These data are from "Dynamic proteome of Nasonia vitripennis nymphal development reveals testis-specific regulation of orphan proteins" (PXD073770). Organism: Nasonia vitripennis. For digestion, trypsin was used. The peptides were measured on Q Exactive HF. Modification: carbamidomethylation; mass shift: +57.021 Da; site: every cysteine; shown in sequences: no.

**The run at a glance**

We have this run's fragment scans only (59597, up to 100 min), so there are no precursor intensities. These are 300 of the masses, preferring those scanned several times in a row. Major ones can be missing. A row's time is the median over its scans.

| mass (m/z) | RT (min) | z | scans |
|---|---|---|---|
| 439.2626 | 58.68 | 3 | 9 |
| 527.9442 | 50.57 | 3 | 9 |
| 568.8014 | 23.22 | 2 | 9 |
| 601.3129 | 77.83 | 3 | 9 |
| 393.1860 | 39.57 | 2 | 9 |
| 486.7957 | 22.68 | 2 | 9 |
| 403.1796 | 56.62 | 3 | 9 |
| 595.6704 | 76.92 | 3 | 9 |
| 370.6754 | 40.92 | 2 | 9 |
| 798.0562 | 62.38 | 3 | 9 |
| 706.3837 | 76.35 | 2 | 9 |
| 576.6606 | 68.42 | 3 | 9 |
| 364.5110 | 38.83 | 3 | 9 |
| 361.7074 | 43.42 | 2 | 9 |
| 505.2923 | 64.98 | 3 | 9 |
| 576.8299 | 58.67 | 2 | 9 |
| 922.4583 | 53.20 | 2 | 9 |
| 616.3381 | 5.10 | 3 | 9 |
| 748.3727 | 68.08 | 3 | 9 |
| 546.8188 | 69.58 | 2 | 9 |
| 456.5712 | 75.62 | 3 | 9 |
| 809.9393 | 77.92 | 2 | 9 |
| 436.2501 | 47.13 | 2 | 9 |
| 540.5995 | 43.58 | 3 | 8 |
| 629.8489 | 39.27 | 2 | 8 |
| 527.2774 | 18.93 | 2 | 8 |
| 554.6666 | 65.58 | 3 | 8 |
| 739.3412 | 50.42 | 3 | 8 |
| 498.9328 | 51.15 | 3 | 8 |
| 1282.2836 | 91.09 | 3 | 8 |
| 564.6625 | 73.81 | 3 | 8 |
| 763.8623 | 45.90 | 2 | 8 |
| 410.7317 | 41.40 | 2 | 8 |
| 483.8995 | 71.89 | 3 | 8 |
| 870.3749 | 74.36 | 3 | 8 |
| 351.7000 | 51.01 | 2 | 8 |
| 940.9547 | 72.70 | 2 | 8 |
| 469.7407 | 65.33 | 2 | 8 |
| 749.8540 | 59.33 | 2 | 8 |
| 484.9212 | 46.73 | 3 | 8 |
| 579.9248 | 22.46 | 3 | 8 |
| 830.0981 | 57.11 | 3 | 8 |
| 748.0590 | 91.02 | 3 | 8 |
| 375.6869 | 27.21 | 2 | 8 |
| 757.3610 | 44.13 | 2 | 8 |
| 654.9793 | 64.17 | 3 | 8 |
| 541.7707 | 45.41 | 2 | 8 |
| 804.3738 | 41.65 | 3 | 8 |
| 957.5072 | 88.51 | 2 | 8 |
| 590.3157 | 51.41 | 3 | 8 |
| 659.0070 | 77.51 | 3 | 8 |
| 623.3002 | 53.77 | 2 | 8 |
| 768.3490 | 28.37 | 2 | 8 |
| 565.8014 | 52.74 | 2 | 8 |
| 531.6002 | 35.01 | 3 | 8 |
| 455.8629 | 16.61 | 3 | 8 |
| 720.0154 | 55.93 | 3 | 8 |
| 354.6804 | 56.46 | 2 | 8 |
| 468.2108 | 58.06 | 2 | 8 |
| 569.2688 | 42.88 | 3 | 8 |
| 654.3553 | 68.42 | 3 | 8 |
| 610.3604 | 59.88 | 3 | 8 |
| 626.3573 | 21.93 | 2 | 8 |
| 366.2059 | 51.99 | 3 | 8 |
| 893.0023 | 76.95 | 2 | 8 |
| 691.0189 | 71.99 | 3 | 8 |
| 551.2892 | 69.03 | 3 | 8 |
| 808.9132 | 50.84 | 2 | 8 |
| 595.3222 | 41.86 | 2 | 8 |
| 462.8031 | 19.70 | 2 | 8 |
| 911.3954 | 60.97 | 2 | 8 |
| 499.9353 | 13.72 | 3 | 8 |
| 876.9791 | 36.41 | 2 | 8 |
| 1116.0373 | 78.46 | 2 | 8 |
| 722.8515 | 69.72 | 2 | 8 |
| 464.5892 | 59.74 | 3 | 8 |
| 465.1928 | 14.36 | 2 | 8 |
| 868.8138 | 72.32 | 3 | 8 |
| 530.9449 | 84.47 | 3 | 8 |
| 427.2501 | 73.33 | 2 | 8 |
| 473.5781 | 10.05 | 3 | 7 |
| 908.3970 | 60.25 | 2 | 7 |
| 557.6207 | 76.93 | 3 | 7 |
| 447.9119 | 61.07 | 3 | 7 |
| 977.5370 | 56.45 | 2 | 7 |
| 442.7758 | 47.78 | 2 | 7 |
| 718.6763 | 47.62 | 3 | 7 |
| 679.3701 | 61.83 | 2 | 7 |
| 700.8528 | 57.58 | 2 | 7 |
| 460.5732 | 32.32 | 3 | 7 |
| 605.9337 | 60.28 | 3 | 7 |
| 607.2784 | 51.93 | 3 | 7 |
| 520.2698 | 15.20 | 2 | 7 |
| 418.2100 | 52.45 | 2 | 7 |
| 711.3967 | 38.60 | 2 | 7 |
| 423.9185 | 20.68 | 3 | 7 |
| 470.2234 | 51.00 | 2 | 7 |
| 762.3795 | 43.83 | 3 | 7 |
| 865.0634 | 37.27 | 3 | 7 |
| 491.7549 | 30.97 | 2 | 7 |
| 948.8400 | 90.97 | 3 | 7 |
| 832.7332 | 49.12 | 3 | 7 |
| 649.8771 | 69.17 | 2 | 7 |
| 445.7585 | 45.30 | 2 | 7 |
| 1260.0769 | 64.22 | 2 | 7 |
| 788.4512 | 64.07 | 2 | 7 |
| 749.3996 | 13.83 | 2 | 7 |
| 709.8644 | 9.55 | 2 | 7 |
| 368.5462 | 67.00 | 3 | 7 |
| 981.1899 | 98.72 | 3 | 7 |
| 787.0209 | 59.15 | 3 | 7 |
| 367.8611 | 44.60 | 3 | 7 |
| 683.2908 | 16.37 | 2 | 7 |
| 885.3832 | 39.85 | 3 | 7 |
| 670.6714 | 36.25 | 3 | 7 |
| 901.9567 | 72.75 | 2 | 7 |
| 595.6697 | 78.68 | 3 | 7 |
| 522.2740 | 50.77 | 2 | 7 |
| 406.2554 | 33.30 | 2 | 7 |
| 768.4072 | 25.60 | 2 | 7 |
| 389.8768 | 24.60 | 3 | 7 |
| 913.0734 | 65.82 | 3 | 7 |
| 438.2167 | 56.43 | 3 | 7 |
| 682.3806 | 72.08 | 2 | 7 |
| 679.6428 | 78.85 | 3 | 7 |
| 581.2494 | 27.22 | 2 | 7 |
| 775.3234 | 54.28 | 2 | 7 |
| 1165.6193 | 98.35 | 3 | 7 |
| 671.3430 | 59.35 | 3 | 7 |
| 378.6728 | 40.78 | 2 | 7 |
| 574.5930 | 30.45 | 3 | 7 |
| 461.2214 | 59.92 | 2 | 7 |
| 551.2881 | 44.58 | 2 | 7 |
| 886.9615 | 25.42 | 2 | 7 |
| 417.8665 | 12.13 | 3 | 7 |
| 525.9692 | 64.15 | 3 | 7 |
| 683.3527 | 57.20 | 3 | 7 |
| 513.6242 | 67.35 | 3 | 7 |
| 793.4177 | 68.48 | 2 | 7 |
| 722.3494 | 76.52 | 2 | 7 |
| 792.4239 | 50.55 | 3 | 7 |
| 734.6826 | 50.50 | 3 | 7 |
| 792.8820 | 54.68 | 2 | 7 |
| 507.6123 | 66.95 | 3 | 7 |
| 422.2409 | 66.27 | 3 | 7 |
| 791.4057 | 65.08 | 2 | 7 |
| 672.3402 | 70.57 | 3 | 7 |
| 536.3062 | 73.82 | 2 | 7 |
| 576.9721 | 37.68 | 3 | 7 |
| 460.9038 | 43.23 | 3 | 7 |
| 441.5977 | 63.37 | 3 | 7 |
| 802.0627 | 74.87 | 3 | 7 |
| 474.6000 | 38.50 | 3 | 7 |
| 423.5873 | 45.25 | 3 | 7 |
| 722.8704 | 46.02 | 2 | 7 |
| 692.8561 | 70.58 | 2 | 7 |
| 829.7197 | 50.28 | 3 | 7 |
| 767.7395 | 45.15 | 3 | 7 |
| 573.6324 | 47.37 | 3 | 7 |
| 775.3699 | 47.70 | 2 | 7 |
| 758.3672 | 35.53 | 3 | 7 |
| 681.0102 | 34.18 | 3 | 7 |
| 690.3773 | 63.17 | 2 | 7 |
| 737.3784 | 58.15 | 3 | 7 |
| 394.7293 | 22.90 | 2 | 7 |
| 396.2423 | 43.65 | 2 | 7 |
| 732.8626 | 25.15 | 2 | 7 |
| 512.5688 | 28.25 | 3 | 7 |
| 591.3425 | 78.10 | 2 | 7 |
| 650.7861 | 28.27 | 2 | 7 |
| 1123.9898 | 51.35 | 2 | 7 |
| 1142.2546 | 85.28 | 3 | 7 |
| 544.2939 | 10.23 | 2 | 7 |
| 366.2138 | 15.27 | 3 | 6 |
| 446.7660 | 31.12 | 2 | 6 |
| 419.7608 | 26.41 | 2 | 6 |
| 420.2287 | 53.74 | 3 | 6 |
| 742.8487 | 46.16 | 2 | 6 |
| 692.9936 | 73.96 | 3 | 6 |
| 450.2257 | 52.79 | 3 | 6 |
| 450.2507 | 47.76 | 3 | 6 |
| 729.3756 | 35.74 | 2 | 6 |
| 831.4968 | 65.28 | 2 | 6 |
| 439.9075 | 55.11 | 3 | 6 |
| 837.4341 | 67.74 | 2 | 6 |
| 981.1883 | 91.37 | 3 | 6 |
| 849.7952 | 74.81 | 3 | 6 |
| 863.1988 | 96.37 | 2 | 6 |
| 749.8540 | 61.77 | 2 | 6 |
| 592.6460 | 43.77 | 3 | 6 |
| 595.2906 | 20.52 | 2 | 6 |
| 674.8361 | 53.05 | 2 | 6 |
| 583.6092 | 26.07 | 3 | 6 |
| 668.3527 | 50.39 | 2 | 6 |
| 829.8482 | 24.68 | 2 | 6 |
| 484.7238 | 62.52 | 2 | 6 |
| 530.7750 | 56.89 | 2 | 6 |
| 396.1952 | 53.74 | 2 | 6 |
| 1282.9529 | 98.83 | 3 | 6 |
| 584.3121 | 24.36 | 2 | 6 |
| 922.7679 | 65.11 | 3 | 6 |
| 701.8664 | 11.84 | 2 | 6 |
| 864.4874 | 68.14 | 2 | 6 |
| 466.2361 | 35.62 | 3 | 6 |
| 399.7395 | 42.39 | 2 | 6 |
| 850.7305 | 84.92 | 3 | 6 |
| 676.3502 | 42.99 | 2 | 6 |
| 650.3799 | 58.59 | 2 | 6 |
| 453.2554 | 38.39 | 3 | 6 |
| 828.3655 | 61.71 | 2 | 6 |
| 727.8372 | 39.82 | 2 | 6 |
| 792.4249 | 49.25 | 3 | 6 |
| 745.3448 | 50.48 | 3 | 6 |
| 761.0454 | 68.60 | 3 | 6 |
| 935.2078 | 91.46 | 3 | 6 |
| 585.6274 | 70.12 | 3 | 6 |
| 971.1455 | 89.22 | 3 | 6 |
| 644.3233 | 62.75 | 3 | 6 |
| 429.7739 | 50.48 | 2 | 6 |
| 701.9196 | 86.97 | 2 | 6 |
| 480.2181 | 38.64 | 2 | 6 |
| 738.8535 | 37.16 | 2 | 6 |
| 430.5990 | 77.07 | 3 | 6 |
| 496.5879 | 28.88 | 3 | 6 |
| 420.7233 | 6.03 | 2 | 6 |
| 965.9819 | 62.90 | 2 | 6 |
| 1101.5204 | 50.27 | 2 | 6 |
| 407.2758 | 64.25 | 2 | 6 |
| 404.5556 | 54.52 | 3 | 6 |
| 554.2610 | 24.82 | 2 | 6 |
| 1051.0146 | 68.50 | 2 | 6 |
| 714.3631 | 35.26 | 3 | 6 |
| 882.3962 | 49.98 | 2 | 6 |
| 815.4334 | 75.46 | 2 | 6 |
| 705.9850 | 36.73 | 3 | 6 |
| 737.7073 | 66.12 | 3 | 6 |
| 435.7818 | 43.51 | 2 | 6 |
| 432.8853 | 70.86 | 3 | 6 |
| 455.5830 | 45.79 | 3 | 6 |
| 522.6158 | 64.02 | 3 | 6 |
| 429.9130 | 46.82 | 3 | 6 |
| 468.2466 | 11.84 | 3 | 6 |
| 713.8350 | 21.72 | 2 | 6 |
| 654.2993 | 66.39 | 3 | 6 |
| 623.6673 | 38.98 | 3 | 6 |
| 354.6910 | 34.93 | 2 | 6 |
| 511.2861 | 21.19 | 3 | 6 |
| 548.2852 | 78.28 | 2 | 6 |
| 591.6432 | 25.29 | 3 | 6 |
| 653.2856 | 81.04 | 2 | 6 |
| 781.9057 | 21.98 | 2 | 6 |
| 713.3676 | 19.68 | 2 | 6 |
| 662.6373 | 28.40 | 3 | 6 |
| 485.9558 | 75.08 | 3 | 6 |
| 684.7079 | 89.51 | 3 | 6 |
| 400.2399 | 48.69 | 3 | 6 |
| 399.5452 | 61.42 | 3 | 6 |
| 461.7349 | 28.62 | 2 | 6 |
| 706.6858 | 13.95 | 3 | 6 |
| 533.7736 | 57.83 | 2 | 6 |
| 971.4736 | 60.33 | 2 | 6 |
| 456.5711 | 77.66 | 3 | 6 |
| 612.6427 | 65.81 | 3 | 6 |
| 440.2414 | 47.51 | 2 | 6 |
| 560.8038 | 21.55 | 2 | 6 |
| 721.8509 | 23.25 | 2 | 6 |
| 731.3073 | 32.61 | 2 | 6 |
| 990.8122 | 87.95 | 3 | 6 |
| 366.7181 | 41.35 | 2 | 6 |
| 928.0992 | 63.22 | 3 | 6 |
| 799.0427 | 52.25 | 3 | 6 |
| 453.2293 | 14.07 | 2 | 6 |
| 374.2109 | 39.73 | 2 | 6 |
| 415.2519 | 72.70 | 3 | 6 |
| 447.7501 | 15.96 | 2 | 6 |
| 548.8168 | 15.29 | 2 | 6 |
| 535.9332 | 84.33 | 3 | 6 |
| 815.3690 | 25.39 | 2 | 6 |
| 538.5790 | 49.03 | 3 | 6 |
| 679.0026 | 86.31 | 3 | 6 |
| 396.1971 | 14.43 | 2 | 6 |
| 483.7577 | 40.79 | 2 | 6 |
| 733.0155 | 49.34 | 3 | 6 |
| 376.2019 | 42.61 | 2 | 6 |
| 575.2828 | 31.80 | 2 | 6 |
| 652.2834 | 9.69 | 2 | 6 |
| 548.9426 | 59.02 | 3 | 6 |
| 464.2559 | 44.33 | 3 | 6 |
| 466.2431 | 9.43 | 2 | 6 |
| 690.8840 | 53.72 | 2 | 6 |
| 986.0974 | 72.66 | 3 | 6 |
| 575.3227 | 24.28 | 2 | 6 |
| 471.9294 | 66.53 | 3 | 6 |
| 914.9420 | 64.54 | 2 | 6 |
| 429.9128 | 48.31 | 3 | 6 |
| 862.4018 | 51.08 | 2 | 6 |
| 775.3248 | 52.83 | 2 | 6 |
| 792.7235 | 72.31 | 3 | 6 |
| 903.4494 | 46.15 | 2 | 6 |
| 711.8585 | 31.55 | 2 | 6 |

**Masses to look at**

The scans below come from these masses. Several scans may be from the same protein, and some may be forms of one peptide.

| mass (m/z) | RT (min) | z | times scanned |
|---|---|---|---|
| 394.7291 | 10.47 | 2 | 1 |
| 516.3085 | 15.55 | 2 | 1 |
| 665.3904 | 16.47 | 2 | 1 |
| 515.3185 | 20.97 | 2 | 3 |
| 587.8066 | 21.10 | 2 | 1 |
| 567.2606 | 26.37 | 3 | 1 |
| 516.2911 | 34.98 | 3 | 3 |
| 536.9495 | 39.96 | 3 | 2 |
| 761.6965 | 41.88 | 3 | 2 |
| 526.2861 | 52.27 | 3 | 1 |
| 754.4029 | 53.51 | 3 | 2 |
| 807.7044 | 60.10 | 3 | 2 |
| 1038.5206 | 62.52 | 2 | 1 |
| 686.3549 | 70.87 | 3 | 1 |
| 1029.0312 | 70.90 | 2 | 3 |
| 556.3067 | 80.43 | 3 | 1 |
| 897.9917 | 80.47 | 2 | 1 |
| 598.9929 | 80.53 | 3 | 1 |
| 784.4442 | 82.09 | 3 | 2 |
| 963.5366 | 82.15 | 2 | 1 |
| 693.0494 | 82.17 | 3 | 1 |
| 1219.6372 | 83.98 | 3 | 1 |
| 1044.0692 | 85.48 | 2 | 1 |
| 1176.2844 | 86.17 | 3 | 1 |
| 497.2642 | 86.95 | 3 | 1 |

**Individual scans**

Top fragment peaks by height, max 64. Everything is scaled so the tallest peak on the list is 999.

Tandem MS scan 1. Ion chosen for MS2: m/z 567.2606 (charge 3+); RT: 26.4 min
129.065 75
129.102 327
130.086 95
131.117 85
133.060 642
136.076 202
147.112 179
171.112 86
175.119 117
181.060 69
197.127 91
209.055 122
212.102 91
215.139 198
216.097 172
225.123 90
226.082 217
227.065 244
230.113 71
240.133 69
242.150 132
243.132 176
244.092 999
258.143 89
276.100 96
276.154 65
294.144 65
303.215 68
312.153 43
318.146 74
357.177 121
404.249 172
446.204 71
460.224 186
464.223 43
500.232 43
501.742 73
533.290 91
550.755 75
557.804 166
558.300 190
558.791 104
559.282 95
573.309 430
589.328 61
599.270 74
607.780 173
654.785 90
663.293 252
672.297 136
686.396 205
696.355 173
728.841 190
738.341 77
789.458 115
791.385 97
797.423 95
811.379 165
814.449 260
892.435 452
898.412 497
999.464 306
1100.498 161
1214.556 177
Marked peaks:
129.10 → y1-H2O
130.09 → y1-NH3
136.08 → Imm-Y
147.11 → y1
215.14 → int IE-CO
216.10 → a2
225.12 → int IE-H2O
226.08 → b2-H2O
227.07 → b2-NH3
242.15 → int QI
243.13 → int IE
244.09 → b2
258.14 → y2-H2O
276.15 → y2
357.18 → b3
404.25 → y3
500.23 → y8++
533.29 → y4
550.76 → y9++
599.27 → y10-NH3++
607.78 → y10++
663.29 → y11-H2O++
672.30 → y11++
696.36 → y5
728.84 → y12++
811.38 → y6
898.41 → y7
999.46 → y8
1100.50 → y9
1214.56 → y10
Peptide call: DQIENTTSDYEKEK, 0.99
Source protein: Heat shock protein 60 (100114031, A0A7M7G1E7)

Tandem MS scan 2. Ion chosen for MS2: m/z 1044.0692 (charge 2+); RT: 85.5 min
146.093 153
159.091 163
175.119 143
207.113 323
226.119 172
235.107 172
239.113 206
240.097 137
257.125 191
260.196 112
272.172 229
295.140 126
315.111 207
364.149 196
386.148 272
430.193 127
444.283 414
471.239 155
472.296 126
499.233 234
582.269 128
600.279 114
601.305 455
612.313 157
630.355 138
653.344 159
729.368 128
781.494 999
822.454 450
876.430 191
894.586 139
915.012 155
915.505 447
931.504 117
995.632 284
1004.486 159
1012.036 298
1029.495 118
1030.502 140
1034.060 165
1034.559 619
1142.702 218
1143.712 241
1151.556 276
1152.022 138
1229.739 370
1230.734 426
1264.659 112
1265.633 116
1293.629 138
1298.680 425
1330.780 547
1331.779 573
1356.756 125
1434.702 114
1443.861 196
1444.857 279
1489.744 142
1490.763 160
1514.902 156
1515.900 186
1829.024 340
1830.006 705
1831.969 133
Marked peaks:
175.12 → y1
239.11 → b2-H2O
240.10 → b2-NH3
257.13 → b2
272.17 → y2
315.11 → int PGC
472.30 → y4
499.23 → int PGCAL
781.49 → y7
894.59 → y8
915.01 → y17++
995.63 → y9
1034.06 → precursor-H2O++
1034.56 → precursor-NH3++
1142.70 → y10
1143.71 → y10 13C
1229.74 → y11
1230.73 → y11 13C
1330.78 → y12
1331.78 → y12 13C
1443.86 → y13
1444.86 → y13 13C
1514.90 → y14
1515.90 → y14 13C
1829.02 → y17
Peptide call: QQPGCALTSFTIPVLSIPR via the M+2 peak, 0.99
Source protein: phospholipase A1 (A0A7M7R0L6)

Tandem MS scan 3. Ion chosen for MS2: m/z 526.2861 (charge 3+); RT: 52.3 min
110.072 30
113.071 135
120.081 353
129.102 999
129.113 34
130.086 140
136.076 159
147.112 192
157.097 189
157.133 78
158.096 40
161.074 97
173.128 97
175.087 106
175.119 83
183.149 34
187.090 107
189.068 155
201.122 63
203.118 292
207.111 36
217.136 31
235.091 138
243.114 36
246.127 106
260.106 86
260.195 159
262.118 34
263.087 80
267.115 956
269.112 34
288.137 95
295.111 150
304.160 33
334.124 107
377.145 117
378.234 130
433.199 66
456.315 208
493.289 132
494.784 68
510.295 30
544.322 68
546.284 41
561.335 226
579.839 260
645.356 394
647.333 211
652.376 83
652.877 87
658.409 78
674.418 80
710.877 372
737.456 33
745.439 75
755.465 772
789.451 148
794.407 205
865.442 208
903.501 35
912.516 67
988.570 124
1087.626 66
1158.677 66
Marked peaks:
129.10 → a2
130.09 → y1-NH3
147.11 → y1
157.10 → b2
260.20 → y2
288.14 → b3
334.12 → int MMA
494.78 → y8++
544.32 → y9++
579.84 → y10++
645.36 → y11++
710.88 → y12++
745.44 → y6
988.57 → y8
1087.63 → y9
1158.68 → y10
Peptide call: GVMMAVDKVKEELK, 0.99
Source protein: Heat shock protein 60 (100114031, A0A7M7G1E7)
Probably mixed in: GMAFTIEER/2 at m/z 527.26, with y1 175.12, b2 189.07, b3 260.11, y2 304.16, y3 433.20, y4 546.28, y5 647.33, y7 865.44

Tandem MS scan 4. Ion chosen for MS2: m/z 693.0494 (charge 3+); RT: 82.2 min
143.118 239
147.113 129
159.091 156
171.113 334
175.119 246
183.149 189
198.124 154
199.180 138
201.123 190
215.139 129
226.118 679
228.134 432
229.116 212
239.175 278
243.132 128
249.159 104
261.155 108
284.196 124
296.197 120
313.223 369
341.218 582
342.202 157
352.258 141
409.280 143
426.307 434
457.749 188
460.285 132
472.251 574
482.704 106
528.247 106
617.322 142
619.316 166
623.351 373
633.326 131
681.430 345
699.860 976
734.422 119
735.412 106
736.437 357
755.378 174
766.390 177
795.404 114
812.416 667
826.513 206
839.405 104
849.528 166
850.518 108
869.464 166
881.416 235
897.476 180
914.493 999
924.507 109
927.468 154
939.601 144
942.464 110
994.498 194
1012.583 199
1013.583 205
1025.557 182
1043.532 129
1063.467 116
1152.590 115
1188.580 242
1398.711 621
Marked peaks:
143.12 → a2
147.11 → y1
171.11 → b2
228.13 → int GLG
261.16 → y3
284.20 → b3
313.22 → a4
341.22 → b4
472.25 → y5
619.32 → y6
699.86 → y13++
755.38 → y14-NH3++
766.39 → y7
812.42 → y15++
881.42 → y8
897.48 → y17++
994.50 → y9
1188.58 → y11
1398.71 → y13
Peptide call: LGLGLPQPIGHIDFFPNGGK, 0.99
Source protein: phospholipase A1 (A0A7M7R0L6)
Probably mixed in: M[+15.9949]TEDKGNTAVYLLYALTR/3 at m/z 692.35, with y1 175.12, y4 460.29, y5 623.35, y6 736.44, y8 1012.58, b10 1063.47

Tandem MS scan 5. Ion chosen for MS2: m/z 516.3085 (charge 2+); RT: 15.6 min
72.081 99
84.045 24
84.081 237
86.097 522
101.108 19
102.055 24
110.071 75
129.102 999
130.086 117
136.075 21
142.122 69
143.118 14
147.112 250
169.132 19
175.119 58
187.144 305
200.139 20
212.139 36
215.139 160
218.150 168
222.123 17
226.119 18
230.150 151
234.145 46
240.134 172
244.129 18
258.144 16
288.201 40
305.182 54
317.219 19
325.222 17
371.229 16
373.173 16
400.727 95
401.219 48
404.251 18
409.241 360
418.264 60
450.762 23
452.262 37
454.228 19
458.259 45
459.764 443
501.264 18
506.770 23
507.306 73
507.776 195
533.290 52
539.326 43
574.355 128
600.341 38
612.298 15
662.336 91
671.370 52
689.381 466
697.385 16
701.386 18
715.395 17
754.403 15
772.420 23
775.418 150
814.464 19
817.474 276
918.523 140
Marked peaks:
72.08 → Imm-V
84.08 → Imm-K-NH3
86.10 → Imm-L/I
101.11 → Imm-K
129.10 → y1-H2O
130.09 → y1-NH3
147.11 → y1
187.14 → a2
200.14 → y2-H2O
212.14 → int TK-H2O
215.14 → b2
218.15 → y2
230.15 → int TK
244.13 → int KD
258.14 → b5++
317.22 → y3
325.22 → b3-H2O
373.17 → int DGVT
400.73 → y8-NH3++
409.24 → y8++
418.26 → y4
450.76 → y9-H2O++
458.26 → b4
459.76 → y9++
507.31 → precursor-H2O++
574.36 → y6
671.37 → y7-H2O
689.38 → y7
697.39 → b7-H2O
715.40 → b7
814.46 → b8
817.47 → y8
918.52 → y9
Peptide call: ITKDGVTVAK, 0.99
Source protein: Heat shock protein 60 (100114031, A0A7M7G1E7)
Probably mixed in: EKLEEVASK/2 at m/z 516.78, with y2 234.15, y3 305.18, b3 371.23, y4 404.25, y5 533.29, y6 662.34, y7 775.42

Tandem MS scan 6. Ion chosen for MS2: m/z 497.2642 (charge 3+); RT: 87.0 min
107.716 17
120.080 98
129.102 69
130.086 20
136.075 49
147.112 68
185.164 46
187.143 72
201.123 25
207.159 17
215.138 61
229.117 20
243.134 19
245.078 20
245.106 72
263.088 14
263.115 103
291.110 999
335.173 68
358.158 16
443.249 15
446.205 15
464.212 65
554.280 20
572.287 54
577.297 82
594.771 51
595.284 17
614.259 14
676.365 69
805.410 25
Marked peaks:
129.10 → y1-H2O
130.09 → y1-NH3
147.11 → y1
187.14 → a2
215.14 → b2
335.17 → y3
358.16 → int IDE
443.25 → b4
446.21 → y4-H2O
464.21 → y4
554.28 → b5-H2O
572.29 → b5
577.30 → y5
676.37 → y6
805.41 → y7
Peptide call: TLIDELEVIEGMK, 0.99
Source protein: Heat shock protein 60 (100114031, A0A7M7G1E7)

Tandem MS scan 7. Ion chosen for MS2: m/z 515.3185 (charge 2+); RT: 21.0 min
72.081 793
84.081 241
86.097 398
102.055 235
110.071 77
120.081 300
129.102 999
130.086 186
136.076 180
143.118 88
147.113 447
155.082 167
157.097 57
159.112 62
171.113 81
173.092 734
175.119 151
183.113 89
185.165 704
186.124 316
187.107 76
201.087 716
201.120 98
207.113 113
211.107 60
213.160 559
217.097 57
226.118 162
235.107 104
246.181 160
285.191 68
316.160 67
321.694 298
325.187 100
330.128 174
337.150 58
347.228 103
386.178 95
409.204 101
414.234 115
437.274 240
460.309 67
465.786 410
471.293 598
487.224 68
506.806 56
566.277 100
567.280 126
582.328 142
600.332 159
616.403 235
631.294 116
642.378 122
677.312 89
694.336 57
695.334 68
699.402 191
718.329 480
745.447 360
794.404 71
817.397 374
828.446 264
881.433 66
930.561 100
Marked peaks:
72.08 → Imm-V
84.08 → Imm-K-NH3
86.10 → Imm-L/I
102.06 → Imm-E
129.10 → a2
130.09 → y1-NH3
147.11 → y1
157.10 → b2
246.18 → y2
285.19 → b3
347.23 → y3
414.23 → b4
437.27 → y8++
460.31 → y4
465.79 → y9++
506.81 → precursor-NH3++
616.40 → y6
745.45 → y7
930.56 → y9
Peptide call: VGKEGVITVK, 0.99
Source protein: Heat shock protein 60 (100114031, A0A7M7G1E7)

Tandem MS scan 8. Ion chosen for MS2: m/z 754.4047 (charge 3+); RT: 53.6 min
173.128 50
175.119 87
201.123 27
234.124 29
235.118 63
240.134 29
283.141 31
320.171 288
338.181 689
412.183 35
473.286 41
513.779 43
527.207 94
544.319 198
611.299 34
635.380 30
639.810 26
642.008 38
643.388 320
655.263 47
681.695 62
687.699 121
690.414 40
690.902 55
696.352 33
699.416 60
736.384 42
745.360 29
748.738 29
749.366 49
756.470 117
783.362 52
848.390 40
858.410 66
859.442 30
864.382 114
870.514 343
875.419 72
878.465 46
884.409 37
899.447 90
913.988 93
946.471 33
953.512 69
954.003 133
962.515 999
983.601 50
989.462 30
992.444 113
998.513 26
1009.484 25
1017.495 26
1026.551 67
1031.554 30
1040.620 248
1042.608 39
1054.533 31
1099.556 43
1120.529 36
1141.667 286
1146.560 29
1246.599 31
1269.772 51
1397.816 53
Marked peaks:
173.13 → a2
175.12 → y1
201.12 → b2
235.12 → int HP
283.14 → int PAN
320.17 → b3-H2O
338.18 → b3
412.18 → int PANE
473.29 → y4
527.21 → int PANED
544.32 → y5
611.30 → b11++
635.38 → y12++
639.81 → b12++
642.01 → y18+++
643.39 → y6
655.26 → int PANEDQ
687.70 → y19+++
690.41 → y13-H2O++
690.90 → y13-NH3++
696.35 → b13++
699.42 → y13++
748.74 → precursor-NH3+++
749.37 → b7
756.47 → y7
859.44 → b16++
864.38 → b8
870.51 → y8
878.47 → y16++
913.99 → y17++
953.51 → y18-H2O++
954.00 → y18-NH3++
962.52 → y18++
983.60 → y9
992.44 → b9
1040.62 → y10
1120.53 → b10
1141.67 → y11
1269.77 → y12
1397.82 → y13
Peptide call: SLHPANEDQKTGINIVANALR, 0.99
Source protein: Heat shock protein 60 (100114031, A0A7M7G1E7)

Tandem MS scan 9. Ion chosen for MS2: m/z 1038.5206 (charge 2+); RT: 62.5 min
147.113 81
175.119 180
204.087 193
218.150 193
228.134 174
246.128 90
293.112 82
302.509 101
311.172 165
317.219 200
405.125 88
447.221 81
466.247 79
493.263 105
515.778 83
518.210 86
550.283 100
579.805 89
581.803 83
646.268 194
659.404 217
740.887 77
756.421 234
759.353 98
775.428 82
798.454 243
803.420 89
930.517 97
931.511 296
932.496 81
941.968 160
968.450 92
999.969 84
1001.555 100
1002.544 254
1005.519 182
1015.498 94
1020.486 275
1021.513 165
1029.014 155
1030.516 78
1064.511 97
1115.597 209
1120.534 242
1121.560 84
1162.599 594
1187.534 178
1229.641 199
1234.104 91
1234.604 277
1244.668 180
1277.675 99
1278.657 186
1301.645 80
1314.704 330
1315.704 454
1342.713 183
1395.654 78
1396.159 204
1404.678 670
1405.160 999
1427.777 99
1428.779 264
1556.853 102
Marked peaks:
147.11 → y1
218.15 → y2
228.13 → int AGV
317.22 → y3
405.13 → b3
518.21 → b4
646.27 → b5
659.40 → y7
756.42 → y8-H2O
759.35 → b6
930.52 → y10
1001.56 → y11
1005.52 → precursor-CH4SO++
1029.01 → precursor-NH3++
1115.60 → y12
1244.67 → y13
1315.70 → y14
1428.78 → y15
1556.85 → y16
Peptide call: M[+15.9949]PCLQIAQ[+0.9840]NAGVDGSVVVAK via the M+2 peak, 0.65 / M[+15.9949]PCLQIAQNAGVDGSVVVAK via the M+3 peak, 0.15 / M[+15.9949]PCLQIAQN[+0.9840]AGVDGSVVVAK via the M+2 peak, 0.10
The 1 Da shift has two readings: isotope or deamidation.
Source protein: Heat shock protein 60 (100114031, A0A7M7G1E7)

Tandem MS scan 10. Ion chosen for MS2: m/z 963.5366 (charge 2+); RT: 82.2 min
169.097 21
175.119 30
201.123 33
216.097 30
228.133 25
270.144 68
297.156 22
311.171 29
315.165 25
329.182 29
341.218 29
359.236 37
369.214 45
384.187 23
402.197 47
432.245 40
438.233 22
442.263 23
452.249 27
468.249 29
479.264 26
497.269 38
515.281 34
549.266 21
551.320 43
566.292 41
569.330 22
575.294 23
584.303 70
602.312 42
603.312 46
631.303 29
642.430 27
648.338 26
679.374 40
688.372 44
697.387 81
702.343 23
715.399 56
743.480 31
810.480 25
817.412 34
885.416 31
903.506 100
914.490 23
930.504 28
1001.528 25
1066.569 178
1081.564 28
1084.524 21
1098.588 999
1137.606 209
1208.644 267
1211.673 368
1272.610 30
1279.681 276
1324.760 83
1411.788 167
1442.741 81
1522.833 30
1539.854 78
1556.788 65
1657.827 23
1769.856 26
Marked peaks:
169.10 → int PA
175.12 → y1
201.12 → b2
216.10 → int QS
228.13 → int VQ
270.14 → b3-H2O
297.16 → int SVQ-H2O
311.17 → int QSI-H2O
315.17 → int SVQ
329.18 → int QSI
369.21 → b4-H2O
402.20 → int SSVQ
442.26 → int QSII
497.27 → b5-H2O
515.28 → b5
575.29 → y5
584.30 → b6-H2O
602.31 → b6
688.37 → y6
697.39 → b7-H2O
715.40 → b7
810.48 → b8-H2O
817.41 → y7
930.50 → y8
1001.53 → y9
1081.56 → y10-NH3
1098.59 → y10
1211.67 → y11
1324.76 → y12
1411.79 → y13
1522.83 → y14-NH3
1539.85 → y14
Peptide call: ISSVQSIIPALELANSQR, 0.99
Source protein: Heat shock protein 60 (100114031, A0A7M7G1E7)
Probably mixed in: VGLTNYAAAYCTGLLLAR/2 at m/z 964.00, with y6 642.43, b6 648.34, y7 743.48, y8 903.51, y9 1066.57, y10 1137.61, y11 1208.64, y12 1279.68, y13 1442.74, y14 1556.79, y15 1657.83

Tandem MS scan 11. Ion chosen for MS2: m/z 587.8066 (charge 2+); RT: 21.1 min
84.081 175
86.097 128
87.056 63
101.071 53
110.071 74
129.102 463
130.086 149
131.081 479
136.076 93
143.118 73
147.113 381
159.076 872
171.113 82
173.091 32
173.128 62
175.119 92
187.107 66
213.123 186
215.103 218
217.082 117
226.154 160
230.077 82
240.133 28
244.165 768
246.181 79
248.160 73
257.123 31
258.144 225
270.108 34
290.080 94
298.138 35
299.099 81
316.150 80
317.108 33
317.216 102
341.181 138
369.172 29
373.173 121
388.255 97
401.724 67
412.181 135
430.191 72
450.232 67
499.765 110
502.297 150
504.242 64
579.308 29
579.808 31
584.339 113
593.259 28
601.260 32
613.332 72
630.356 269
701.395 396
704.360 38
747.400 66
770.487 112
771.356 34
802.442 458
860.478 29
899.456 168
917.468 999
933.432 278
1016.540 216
Marked peaks:
84.08 → Imm-K-NH3
87.06 → Imm-N
101.07 → Imm-Q
129.10 → y1-H2O
130.09 → y1-NH3
131.08 → a2
143.12 → int AV-CO
147.11 → y1
159.08 → b2
171.11 → int AV
173.09 → int TA
187.11 → int VD-CO
215.10 → int VD
217.08 → int DT
240.13 → b3-H2O
246.18 → y2
257.12 → int NAA
258.14 → b3
298.14 → int VDT-H2O
316.15 → int VDT
317.22 → y3
373.17 → b4
388.26 → y4
401.72 → y8++
450.23 → y9-H2O++
499.77 → y10-H2O++
502.30 → y5
613.33 → y6-NH3
630.36 → y6
701.40 → y7
802.44 → y8
899.46 → y9-H2O
917.47 → y9
1016.54 → y10
Peptide call: SAVDTAQNAAVK, 0.99
Source protein: phospholipase A1 (A0A7M7R0L6)
Probably mixed in: NDSLYPKDPK/2 at m/z 588.80, with b2 230.08, y2 244.17, b3 317.11, b4 430.19, y5 584.34, b5 593.26, y6 747.40, b8 933.43

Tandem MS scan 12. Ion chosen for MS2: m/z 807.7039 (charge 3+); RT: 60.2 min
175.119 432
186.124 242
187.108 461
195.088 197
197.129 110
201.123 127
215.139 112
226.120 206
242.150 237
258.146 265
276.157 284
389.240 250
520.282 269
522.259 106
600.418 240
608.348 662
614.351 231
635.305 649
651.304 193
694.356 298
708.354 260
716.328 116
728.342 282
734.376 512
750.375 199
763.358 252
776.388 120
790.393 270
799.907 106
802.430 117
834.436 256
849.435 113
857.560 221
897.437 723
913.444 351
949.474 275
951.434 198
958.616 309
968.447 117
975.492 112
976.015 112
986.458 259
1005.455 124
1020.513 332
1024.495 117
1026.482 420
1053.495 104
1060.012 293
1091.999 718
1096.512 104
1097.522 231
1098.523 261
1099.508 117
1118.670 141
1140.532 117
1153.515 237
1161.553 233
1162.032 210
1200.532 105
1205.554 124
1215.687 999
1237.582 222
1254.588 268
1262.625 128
Marked peaks:
187.11 → b2
258.15 → y2-H2O
276.16 → y2
389.24 → y3
520.28 → y4
614.35 → b6
635.31 → y5
734.38 → y6
834.44 → b8
897.44 → y7
949.47 → b9
1020.51 → b10
1026.48 → y8
1053.50 → y18++
1140.53 → y9
1254.59 → y10
Peptide call: VSEGKLGYDAM[+15.9949]NNEYVDMIEK, 0.99
Source protein: Heat shock protein 60 (100114031, A0A7M7G1E7)

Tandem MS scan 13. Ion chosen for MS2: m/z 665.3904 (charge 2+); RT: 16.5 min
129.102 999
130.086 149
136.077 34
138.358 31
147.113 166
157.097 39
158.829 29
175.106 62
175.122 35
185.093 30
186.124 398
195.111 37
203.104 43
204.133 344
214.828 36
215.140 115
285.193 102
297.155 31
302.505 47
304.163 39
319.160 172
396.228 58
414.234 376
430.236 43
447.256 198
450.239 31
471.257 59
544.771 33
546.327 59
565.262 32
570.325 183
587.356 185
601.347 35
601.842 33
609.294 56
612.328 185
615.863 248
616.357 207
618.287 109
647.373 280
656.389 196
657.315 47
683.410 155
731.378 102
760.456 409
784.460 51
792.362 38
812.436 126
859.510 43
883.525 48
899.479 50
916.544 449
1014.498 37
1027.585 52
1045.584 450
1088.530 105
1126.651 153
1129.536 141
Against scan 7, this peptide measures about 300.14 Da heavier. Shared peaks include that scan's b2, b3, b4 and y1. Moved by the same mass: that scan's y2 to 546.33 (y5 here), y3 to 647.37 (y6 here), y4 to 760.46 (y7 here), y6 to 916.54 (y9 here), y7 to 1045.58 (y10 here).
Marked peaks:
129.10 → a2
130.09 → y1-NH3
147.11 → y1
157.10 → b2
186.12 → y2-H2O
204.13 → y2
215.14 → int IT
285.19 → b3
319.16 → y3
396.23 → b4-H2O
414.23 → b4
430.24 → y4-NH3
447.26 → y4
471.26 → b5
546.33 → y5
570.33 → b6
587.36 → y11++
615.86 → y12++
647.37 → y6
656.39 → precursor-H2O++
683.41 → b7
760.46 → y7
784.46 → b8
859.51 → y8
883.53 → b9
916.54 → y9
1027.59 → y10-H2O
1045.58 → y10
1126.65 → b11
Peptide call: VGKEGVITVKDGK, 0.99
Source protein: Heat shock protein 60 (100114031, A0A7M7G1E7)

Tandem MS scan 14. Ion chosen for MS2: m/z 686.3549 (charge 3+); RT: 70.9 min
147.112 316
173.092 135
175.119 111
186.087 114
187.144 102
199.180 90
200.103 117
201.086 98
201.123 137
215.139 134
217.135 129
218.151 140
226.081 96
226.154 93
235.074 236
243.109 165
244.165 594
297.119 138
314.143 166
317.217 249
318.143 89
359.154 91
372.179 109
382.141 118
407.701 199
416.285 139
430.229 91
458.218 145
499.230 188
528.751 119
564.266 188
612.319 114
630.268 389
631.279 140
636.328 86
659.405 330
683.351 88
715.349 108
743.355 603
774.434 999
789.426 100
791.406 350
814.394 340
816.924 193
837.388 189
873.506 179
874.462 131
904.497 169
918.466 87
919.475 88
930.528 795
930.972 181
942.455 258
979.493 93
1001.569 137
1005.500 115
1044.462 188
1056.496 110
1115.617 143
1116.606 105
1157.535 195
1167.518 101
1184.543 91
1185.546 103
Marked peaks:
147.11 → y1
186.09 → int NA
200.10 → int AQ
201.12 → y2-NH3
218.15 → y2
243.11 → int QN
314.14 → int AQN
317.22 → y3
359.15 → int VDGS
416.29 → y4
499.23 → int PCLQ
612.32 → int PCLQI
630.27 → b5
659.41 → y7
683.35 → int PCLQIA
743.36 → b6
774.43 → y8
814.39 → b7
873.51 → y9
930.53 → y10
942.46 → b8
1001.57 → y11
1056.50 → b9
1115.62 → y12
1167.52 → b11-NH3
1184.54 → b11
1185.55 → b11 13C
Peptide call: MPCLQIAQNAGVDGSVVVAK, 0.98
Source protein: Heat shock protein 60 (100114031, A0A7M7G1E7)

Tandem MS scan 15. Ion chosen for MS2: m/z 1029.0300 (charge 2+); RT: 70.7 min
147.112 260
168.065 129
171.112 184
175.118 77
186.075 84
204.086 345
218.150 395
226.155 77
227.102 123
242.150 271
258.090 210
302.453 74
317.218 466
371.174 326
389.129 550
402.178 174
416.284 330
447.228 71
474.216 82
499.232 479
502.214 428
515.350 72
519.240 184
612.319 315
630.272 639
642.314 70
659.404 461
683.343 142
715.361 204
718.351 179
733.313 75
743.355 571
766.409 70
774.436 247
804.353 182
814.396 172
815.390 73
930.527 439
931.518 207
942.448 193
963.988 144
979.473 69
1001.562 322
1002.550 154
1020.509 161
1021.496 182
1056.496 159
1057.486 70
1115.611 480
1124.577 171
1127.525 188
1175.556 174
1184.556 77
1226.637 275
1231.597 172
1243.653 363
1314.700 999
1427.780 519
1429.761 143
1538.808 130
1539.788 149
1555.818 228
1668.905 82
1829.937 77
Same neutral mass as scan 14, in a different charge state and at about the same time. The peaks in common include scan 14's y2, y3, y4, y7, y8, y10, y11 and y12.
Marked peaks:
147.11 → y1
171.11 → int VA
218.15 → y2
242.15 → int LQ
258.09 → int PC
317.22 → y3
371.17 → int PCL
389.13 → b3
402.18 → int CLQ
416.28 → y4
474.22 → a4
499.23 → int PCLQ
502.21 → b4
515.35 → y5
612.32 → int PCLQI
630.27 → b5
659.40 → y7
715.36 → a6
743.36 → b6
774.44 → y8
814.40 → b7
930.53 → y10
942.45 → b8
1001.56 → y11
1020.51 → precursor-NH3++
1056.50 → b9
1115.61 → y12
1127.53 → b10
1184.56 → b11
1226.64 → y13-NH3
1243.65 → y13
1314.70 → y14
1427.78 → y15
1538.81 → y16-NH3
1555.82 → y16
1668.91 → y17
Peptide call: MPCLQIAQNAGVDGSVVVAK, 0.98
Source protein: Heat shock protein 60 (100114031, A0A7M7G1E7)

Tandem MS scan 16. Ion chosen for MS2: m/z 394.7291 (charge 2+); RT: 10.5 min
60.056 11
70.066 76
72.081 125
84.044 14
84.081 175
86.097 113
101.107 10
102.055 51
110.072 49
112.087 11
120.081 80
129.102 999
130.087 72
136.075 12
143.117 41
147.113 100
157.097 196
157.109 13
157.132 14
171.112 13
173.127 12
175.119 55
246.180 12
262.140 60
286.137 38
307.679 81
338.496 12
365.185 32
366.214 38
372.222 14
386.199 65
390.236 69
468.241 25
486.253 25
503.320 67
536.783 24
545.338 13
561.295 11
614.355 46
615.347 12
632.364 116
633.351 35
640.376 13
Marked peaks:
72.08 → Imm-V
84.04 → Imm-E-H2O
84.08 → Imm-K-NH3
86.10 → Imm-L/I
101.11 → Imm-K
102.06 → Imm-E
129.10 → a2
130.09 → y1-NH3
147.11 → y1
157.10 → b2
262.14 → y2
286.14 → b3
307.68 → y5-H2O++
366.21 → y6++
372.22 → y3-H2O
390.24 → y3
486.25 → int ELKD
503.32 → y4
614.36 → y5-H2O
632.36 → y5
Peptide call: GVELKDK, 0.99
Source protein: Heat shock protein 60 (100114031, A0A7M7G1E7)

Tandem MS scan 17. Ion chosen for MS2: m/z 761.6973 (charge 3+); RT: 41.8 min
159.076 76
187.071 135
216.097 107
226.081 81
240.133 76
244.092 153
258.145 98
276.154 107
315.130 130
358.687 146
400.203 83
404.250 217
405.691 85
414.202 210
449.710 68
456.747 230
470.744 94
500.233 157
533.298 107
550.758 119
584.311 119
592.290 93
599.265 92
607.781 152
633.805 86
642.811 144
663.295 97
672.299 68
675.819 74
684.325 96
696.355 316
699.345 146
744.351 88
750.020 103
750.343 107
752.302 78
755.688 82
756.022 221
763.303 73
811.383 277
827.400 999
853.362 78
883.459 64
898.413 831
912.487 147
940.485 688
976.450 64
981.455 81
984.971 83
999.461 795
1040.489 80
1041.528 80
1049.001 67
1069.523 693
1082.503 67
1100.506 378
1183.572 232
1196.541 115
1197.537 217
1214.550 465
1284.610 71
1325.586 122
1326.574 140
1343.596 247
Compared with scan 1, the neutral mass is about 583.31 Da heavier. Shared peaks include that scan's y7, y8, y8++, y9, y9++, y10, y10++ and y11++. Shifted by that mass: that scan's b2 to 827.40 (b7 here), b3 to 940.49 (b8 here).
Marked peaks:
159.08 → a2
187.07 → b2
216.10 → int NT
244.09 → int DQ
258.15 → y2-H2O
276.15 → y2
315.13 → b3
404.25 → y3
405.69 → b7-NH3++
414.20 → b7++
449.71 → y7++
470.74 → b8++
500.23 → y8++
533.30 → y4
550.76 → y9++
584.31 → b5
592.29 → b10++
599.27 → y10-NH3++
607.78 → y10++
633.81 → b11-H2O++
642.81 → b11++
663.30 → y11-H2O++
672.30 → y11++
684.33 → b12-H2O++
696.36 → y5
699.35 → b6
755.69 → precursor-H2O+++
756.02 → precursor-NH3+++
811.38 → y6
827.40 → b7
898.41 → y7
912.49 → a8
940.49 → b8
976.45 → y16-NH3++
981.46 → y8-H2O
984.97 → y16++
999.46 → y8
1040.49 → y17-NH3++
1041.53 → a9
1049.00 → y17++
1069.52 → b9
1082.50 → y9-H2O
1100.51 → y9
1183.57 → b10
1196.54 → y10-H2O
1197.54 → y10-NH3
1214.55 → y10
1284.61 → b11
1325.59 → y11-H2O
1326.57 → y11-NH3
1343.60 → y11
Peptide call: ADQLRDQIENTTSDYEKEK, 0.99
Source protein: Heat shock protein 60 (100114031, A0A7M7G1E7)

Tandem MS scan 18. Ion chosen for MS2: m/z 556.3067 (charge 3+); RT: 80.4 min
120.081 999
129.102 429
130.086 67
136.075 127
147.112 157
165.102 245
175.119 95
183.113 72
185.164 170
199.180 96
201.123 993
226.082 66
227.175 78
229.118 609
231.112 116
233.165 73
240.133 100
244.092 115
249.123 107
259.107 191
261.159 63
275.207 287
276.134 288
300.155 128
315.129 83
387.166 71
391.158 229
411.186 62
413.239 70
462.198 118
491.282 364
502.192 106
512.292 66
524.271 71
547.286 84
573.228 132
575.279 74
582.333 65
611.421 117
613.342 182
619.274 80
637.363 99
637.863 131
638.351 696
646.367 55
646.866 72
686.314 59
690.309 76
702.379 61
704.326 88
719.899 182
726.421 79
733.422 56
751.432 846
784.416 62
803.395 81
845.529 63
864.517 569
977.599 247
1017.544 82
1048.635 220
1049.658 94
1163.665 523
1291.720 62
Marked peaks:
120.08 → Imm-F
129.10 → y1-H2O
130.09 → y1-NH3
147.11 → y1
199.18 → int LI-CO
201.12 → a2
227.18 → int LI
229.12 → b2
233.17 → int LF-CO
244.09 → int QD
261.16 → int LF
275.21 → y2
276.13 → int FQ
300.16 → int DAL
315.13 → int QDA
391.16 → int FQD
413.24 → int DALI
462.20 → int FQDA
491.28 → y4
582.33 → y10++
619.27 → b5
637.36 → y11-H2O++
637.86 → y11-H2O++ 13C
638.35 → y5
646.37 → y11++
646.87 → y11++ 13C
690.31 → b6
719.90 → y12++
733.42 → y6-H2O
751.43 → y6
784.42 → y13++
803.40 → b7
864.52 → y7
977.60 → y8
1048.64 → y9
1163.67 → y10
1291.72 → y11
Peptide call: VEFQDALILFSEKK, 0.99
Source protein: Heat shock protein 60 (100114031, A0A7M7G1E7)

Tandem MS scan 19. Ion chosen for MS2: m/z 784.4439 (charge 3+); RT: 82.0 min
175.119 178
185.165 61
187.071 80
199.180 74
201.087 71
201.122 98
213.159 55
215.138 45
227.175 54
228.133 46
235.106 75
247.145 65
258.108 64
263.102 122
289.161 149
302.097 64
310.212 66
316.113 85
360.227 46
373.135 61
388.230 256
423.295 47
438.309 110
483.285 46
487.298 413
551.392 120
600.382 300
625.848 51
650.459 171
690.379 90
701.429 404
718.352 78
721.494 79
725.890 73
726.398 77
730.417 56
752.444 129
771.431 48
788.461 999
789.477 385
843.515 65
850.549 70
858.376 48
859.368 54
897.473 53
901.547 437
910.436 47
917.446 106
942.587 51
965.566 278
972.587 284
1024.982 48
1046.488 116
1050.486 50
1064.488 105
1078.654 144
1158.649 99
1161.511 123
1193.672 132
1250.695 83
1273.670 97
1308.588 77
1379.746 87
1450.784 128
Marked peaks:
175.12 → y1
185.17 → int LV-CO
187.07 → int GE
201.09 → int AE
201.12 → int LS
213.16 → int LV
215.14 → int TL
258.11 → int GEA
289.16 → y2
302.10 → int DGE
310.21 → int PLV
316.11 → int AED
373.14 → int DGEA
388.23 → y3
423.30 → int PLVI
438.31 → b4
483.29 → b9++
487.30 → y4
551.39 → b5
600.38 → y5
625.85 → b12++
650.46 → b6
690.38 → b13++
701.43 → y6
721.49 → b7
725.89 → b14++
726.40 → b14++ 13C
771.43 → y7-NH3
788.46 → y7
850.55 → b8
901.55 → y8
965.57 → b9
972.59 → y9
1078.65 → b10
1158.65 → y11
1193.67 → b11
1250.70 → b12
1273.67 → y12
1379.75 → b13
1450.78 → b14
Peptide call: KPLVIVAEDIDGEALSTLVVNR, 0.99
Source protein: Heat shock protein 60 (100114031, A0A7M7G1E7)

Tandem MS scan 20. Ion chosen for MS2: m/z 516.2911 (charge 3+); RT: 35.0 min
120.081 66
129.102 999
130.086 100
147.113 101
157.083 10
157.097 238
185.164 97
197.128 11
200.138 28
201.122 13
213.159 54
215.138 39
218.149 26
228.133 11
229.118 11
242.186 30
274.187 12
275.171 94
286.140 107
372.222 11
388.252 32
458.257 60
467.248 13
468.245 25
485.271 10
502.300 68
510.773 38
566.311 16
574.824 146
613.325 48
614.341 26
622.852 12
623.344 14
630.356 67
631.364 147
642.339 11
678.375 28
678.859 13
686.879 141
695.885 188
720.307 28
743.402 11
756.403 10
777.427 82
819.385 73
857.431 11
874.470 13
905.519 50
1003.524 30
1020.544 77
Relative to scan 16, this peptide measures about 758.41 Da heavier. The peaks in common include scan 16's b2, b3 and y1. Moved by the same mass: scan 16's y2 to 1020.54 (y9 here).
Marked peaks:
120.08 → Imm-F
129.10 → a2
130.09 → y1-NH3
147.11 → y1
157.10 → b2
200.14 → y2-H2O
201.12 → y2-NH3
218.15 → y2
228.13 → int NI
229.12 → int VE
242.19 → int LK
275.17 → y3
286.14 → b3
372.22 → int KDK
388.25 → y4
485.27 → y5-NH3
502.30 → y5
510.77 → y9++
566.31 → y10-NH3++
574.82 → y10++
613.33 → y6-NH3
622.85 → y11-NH3++
630.36 → y6
631.36 → y11++
642.34 → b6
686.88 → y12-H2O++
695.89 → y12++
777.43 → y7
905.52 → y8
1003.52 → y9-NH3
1020.54 → y9
Peptide call: GVELKDKFQNIGAK, 0.99
Source protein: Heat shock protein 60 (100114031, A0A7M7G1E7)

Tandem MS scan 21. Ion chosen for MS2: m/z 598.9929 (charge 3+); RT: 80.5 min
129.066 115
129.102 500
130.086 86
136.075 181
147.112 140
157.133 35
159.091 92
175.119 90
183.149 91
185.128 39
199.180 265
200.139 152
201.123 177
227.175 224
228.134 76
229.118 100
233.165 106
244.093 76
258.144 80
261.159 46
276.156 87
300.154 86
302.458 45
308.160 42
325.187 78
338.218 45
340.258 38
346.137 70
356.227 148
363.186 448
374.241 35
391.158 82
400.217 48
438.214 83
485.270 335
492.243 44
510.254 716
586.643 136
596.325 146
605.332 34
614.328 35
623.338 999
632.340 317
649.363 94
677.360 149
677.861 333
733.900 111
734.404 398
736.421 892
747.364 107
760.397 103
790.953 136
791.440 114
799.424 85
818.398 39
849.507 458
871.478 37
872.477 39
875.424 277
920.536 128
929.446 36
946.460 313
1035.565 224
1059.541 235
Marked peaks:
129.07 → b2
129.10 → y1-H2O
130.09 → y1-NH3
147.11 → y1
157.13 → int AL-CO
185.13 → int AL
199.18 → int LI-CO
200.14 → int AK
201.12 → int VE-CO
227.18 → int LI
229.12 → int VE
233.17 → int LF-CO
244.09 → int QD
258.14 → y2-H2O
261.16 → int LF
276.16 → y2
300.15 → int DAL
308.16 → b6-NH3++
338.22 → b4-H2O
340.26 → int LIL
356.23 → b4
363.19 → y3
374.24 → int ILF
391.16 → int FQD
438.21 → b8++
485.27 → b5
492.24 → y4-H2O
510.25 → y4
605.33 → y5-H2O
614.33 → b6-H2O
623.34 → y5
632.34 → b6
736.42 → y6
760.40 → b7
849.51 → y7
875.42 → b8
920.54 → y8
946.46 → b9
1035.57 → y9
1059.54 → b10
Peptide call: GAKVEFQDALILFSEK, 0.99
Source protein: Heat shock protein 60 (100114031, A0A7M7G1E7)

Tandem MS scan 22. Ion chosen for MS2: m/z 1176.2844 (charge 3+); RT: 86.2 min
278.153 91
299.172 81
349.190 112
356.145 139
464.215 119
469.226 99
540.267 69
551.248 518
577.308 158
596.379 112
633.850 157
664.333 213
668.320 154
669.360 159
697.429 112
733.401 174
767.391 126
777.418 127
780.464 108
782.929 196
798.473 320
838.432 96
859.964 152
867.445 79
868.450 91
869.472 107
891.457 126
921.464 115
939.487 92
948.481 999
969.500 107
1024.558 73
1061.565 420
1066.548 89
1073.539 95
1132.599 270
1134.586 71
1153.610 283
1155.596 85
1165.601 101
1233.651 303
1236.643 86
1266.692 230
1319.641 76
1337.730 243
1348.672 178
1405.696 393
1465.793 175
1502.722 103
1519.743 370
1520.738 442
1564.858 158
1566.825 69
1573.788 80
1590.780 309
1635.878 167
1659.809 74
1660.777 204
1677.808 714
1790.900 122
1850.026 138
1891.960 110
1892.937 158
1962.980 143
Marked peaks:
278.15 → y2
299.17 → int AQV
349.19 → y3
356.15 → int PEE
464.22 → y4
469.23 → int PEEI
540.27 → int PEEIA
551.25 → y5
577.31 → b11++
596.38 → b6
633.85 → b12++
664.33 → y6
668.32 → int PEEIAQ
697.43 → b7
733.40 → b14++
777.42 → y7
780.46 → b8-H2O
782.93 → b15++
798.47 → b8
859.96 → b17-H2O++
891.46 → y8
948.48 → y9
1024.56 → b10
1061.57 → y10
1132.60 → y11
1153.61 → b11
1233.65 → y12
1266.69 → b12
1337.73 → b13
1348.67 → y13
1405.70 → y14
1465.79 → b14
1502.72 → y15-NH3
1519.74 → y15
1520.74 → y15 13C
1564.86 → b15
1590.78 → y16
1659.81 → y17-H2O
1660.78 → y17-NH3
1677.81 → y17
1790.90 → y18
1850.03 → b18
1962.98 → y20
Peptide call: ALSKPVTTPEEIAQVATISANGDTAIGNLISDAMK, 0.99
Source protein: Heat shock protein 60 (100114031, A0A7M7G1E7)

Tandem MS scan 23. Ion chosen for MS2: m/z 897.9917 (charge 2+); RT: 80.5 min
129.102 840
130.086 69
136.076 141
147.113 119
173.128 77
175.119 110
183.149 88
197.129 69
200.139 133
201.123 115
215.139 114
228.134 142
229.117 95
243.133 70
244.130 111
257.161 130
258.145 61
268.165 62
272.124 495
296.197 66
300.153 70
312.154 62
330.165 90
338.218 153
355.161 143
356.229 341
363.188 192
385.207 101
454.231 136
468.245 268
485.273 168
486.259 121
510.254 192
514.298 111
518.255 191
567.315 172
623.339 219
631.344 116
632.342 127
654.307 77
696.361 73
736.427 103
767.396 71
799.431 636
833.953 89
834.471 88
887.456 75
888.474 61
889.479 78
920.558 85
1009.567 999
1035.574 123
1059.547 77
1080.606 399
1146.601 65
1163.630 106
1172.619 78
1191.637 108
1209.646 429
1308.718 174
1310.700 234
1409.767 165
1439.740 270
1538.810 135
Same neutral mass as scan 21, in a different charge state and at about the same time. Recurring here: that scan's b6, b10, y1, y3, y4, y5, y6 and y9.
Marked peaks:
129.10 → y1-H2O
130.09 → y1-NH3
147.11 → y1
257.16 → b3
258.15 → y2-H2O
300.15 → int DAL
338.22 → b4-H2O
356.23 → b4
363.19 → y3
468.25 → b5-NH3
485.27 → b5
510.25 → y4
623.34 → y5
632.34 → b6
736.43 → y6
833.95 → y14++
889.48 → precursor-NH3++
1035.57 → y9
1059.55 → b10
1146.60 → y10-NH3
1163.63 → y10
1310.70 → y11
1439.74 → y12
1538.81 → y13
Peptide call: GAKVEFQDALILFSEK, 0.90
Source protein: Heat shock protein 60 (100114031, A0A7M7G1E7)

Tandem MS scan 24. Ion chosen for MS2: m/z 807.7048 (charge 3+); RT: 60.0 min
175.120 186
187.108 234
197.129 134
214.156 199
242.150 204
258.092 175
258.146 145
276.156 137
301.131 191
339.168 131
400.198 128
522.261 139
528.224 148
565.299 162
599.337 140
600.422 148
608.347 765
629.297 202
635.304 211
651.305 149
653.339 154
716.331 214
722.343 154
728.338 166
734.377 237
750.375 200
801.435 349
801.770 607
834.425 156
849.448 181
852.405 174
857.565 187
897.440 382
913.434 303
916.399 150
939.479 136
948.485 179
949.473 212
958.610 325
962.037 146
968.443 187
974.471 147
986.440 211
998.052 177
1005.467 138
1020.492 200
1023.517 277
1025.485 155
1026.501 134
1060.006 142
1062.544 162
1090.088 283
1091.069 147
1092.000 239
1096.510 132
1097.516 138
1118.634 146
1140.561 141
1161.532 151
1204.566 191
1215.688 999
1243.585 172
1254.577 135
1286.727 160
Same precursor as scan 12 and at about the same time. The peaks in common include that scan's b9, b10, y2, y5, y6, y7, y8 and y10.
Marked peaks:
187.11 → b2
258.15 → y2-H2O
276.16 → y2
635.30 → y5
734.38 → y6
834.43 → b8
897.44 → y7
949.47 → b9
1020.49 → b10
1026.50 → y8
1161.53 → y20++
1254.58 → y10
Peptide call: VSEGKLGYDAM[+15.9949]NNEYVDMIEK, 0.95
Source protein: Heat shock protein 60 (100114031, A0A7M7G1E7)

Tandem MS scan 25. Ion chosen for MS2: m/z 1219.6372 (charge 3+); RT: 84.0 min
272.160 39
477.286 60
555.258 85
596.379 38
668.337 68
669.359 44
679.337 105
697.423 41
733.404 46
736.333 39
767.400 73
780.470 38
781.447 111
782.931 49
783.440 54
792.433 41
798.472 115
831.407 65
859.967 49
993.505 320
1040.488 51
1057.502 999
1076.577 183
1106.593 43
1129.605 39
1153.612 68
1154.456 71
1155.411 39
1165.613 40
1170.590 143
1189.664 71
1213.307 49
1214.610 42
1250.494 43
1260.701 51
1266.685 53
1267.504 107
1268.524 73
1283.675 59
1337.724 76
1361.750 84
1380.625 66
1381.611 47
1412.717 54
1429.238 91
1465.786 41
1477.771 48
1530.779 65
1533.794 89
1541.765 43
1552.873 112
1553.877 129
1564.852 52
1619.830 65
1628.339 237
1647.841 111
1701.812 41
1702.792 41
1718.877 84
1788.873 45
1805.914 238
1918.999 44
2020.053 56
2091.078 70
Marked peaks:
272.16 → b3
477.29 → y4
596.38 → b6
669.36 → b13++
679.34 → y6
697.42 → b7
733.40 → b14++
767.40 → y15++
780.47 → b8-H2O
781.45 → b8-NH3
782.93 → b15++
792.43 → y7
798.47 → b8
859.97 → b17-H2O++
1076.58 → y10
1153.61 → b11
1189.66 → y11
1213.31 → precursor-NH3+++
1260.70 → y12
1266.69 → b12
1337.72 → b13
1361.75 → y13
1429.24 → y28++
1465.79 → b14
1533.79 → y15
1564.85 → b15
1619.83 → y32-NH3++
1628.34 → y32++
1647.84 → y16
1718.88 → y17
1788.87 → y18-NH3
1805.91 → y18
1919.00 → y19
2020.05 → y20
2091.08 → y21
Peptide call: ALSKPVTTPEEIAQVATISANGDTAIGNLISDAMKK via the M+2 peak, 0.90
Source protein: Heat shock protein 60 (100114031, A0A7M7G1E7)

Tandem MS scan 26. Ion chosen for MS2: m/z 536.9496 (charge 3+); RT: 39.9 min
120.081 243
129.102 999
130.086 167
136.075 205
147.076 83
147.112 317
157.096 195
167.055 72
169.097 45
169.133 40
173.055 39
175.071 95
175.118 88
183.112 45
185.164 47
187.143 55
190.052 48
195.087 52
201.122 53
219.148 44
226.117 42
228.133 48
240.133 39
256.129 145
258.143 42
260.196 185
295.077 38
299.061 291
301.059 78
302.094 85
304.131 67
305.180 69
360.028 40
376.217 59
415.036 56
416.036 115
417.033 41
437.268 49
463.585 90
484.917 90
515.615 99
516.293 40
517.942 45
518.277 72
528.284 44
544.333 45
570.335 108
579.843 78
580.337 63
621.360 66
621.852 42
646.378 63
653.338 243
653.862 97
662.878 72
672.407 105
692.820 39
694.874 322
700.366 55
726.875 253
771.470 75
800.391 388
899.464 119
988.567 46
Relative to scan 3, this peptide measures about 31.99 Da heavier. Recurring here: scan 3's b2, y1, y2, y8 and y10++. Shifted by that mass, divided by the ion's charge: scan 3's y12++ to 726.88.
Marked peaks:
129.10 → a2
130.09 → y1-NH3
147.11 → y1
157.10 → b2
240.13 → b3-CH4SO
260.20 → y2
304.13 → b3
437.27 → y7++
484.92 → y12+++
515.62 → precursor-CH4SO+++
517.94 → y13+++
518.28 → y4
579.84 → y10++
646.38 → y5
694.87 → y12-CH4SO++
726.88 → y12++
800.39 → b8-CH4SO
899.46 → b9-CH4SO
988.57 → y8
Peptide call: GVM[+15.9949]M[+15.9949]AVDKVKEELK, 0.99
Source protein: Heat shock protein 60 (100114031, A0A7M7G1E7)

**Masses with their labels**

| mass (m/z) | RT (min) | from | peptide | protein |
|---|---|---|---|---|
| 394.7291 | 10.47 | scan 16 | GVELKDK | Heat shock protein 60 (A0A7M7G1E7) |
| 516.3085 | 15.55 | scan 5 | ITKDGVTVAK | Heat shock protein 60 (A0A7M7G1E7) |
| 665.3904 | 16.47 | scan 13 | VGKEGVITVKDGK | Heat shock protein 60 (A0A7M7G1E7) |
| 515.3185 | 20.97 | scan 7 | VGKEGVITVK | Heat shock protein 60 (A0A7M7G1E7) |
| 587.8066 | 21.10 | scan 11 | SAVDTAQNAAVK | phospholipase A1 (A0A7M7R0L6) |
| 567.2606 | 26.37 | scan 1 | DQIENTTSDYEKEK | Heat shock protein 60 (A0A7M7G1E7) |
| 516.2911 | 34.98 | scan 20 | GVELKDKFQNIGAK | Heat shock protein 60 (A0A7M7G1E7) |
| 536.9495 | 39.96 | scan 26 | GVM[+15.9949]M[+15.9949]AVDKVKEELK | Heat shock protein 60 (A0A7M7G1E7) |
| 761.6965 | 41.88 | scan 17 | ADQLRDQIENTTSDYEKEK | Heat shock protein 60 (A0A7M7G1E7) |
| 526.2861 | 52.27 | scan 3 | GVMMAVDKVKEELK | Heat shock protein 60 (A0A7M7G1E7) |
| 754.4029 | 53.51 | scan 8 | SLHPANEDQKTGINIVANALR | Heat shock protein 60 (A0A7M7G1E7) |
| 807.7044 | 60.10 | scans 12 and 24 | VSEGKLGYDAM[+15.9949]NNEYVDMIEK | Heat shock protein 60 (A0A7M7G1E7) |
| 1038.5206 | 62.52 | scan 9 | M[+15.9949]PCLQIAQ[+0.9840]NAGVDGSVVVAK via the M+2 peak (uncertain) | Heat shock protein 60 (A0A7M7G1E7) |
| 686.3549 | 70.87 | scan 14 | MPCLQIAQNAGVDGSVVVAK | Heat shock protein 60 (A0A7M7G1E7) |
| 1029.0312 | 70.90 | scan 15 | MPCLQIAQNAGVDGSVVVAK | Heat shock protein 60 (A0A7M7G1E7) |
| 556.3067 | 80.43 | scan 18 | VEFQDALILFSEKK | Heat shock protein 60 (A0A7M7G1E7) |
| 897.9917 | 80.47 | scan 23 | GAKVEFQDALILFSEK | Heat shock protein 60 (A0A7M7G1E7) |
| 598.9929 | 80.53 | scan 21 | GAKVEFQDALILFSEK | Heat shock protein 60 (A0A7M7G1E7) |
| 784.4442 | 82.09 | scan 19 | KPLVIVAEDIDGEALSTLVVNR | Heat shock protein 60 (A0A7M7G1E7) |
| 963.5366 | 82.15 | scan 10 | ISSVQSIIPALELANSQR | Heat shock protein 60 (A0A7M7G1E7) |
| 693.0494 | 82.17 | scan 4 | LGLGLPQPIGHIDFFPNGGK | phospholipase A1 (A0A7M7R0L6) |
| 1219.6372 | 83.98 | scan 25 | ALSKPVTTPEEIAQVATISANGDTAIGNLISDAMKK via the M+2 peak | Heat shock protein 60 (A0A7M7G1E7) |
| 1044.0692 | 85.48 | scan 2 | QQPGCALTSFTIPVLSIPR via the M+2 peak | phospholipase A1 (A0A7M7R0L6) |
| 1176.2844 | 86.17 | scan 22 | ALSKPVTTPEEIAQVATISANGDTAIGNLISDAMK | Heat shock protein 60 (A0A7M7G1E7) |
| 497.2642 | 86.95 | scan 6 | TLIDELEVIEGMK | Heat shock protein 60 (A0A7M7G1E7) |

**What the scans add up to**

- Scans 1, 3, 5, 6, 7, 8, 9, 10, 12, 13, 14, 15, 16, 17, 18, 19, 20, 21, 22, 23, 24, 25 and 26: 18 peptides of Heat shock protein 60 (100114031, A0A7M7G1E7). These scans cover residues 70-93, 140-215, 231-287, 368-386 and 450-511 of its 572 residues.
- Scans 2, 4 and 11: 3 peptides of phospholipase A1 (A0A7M7R0L6). These scans cover residues 86-97 and 325-363 of its 470 residues.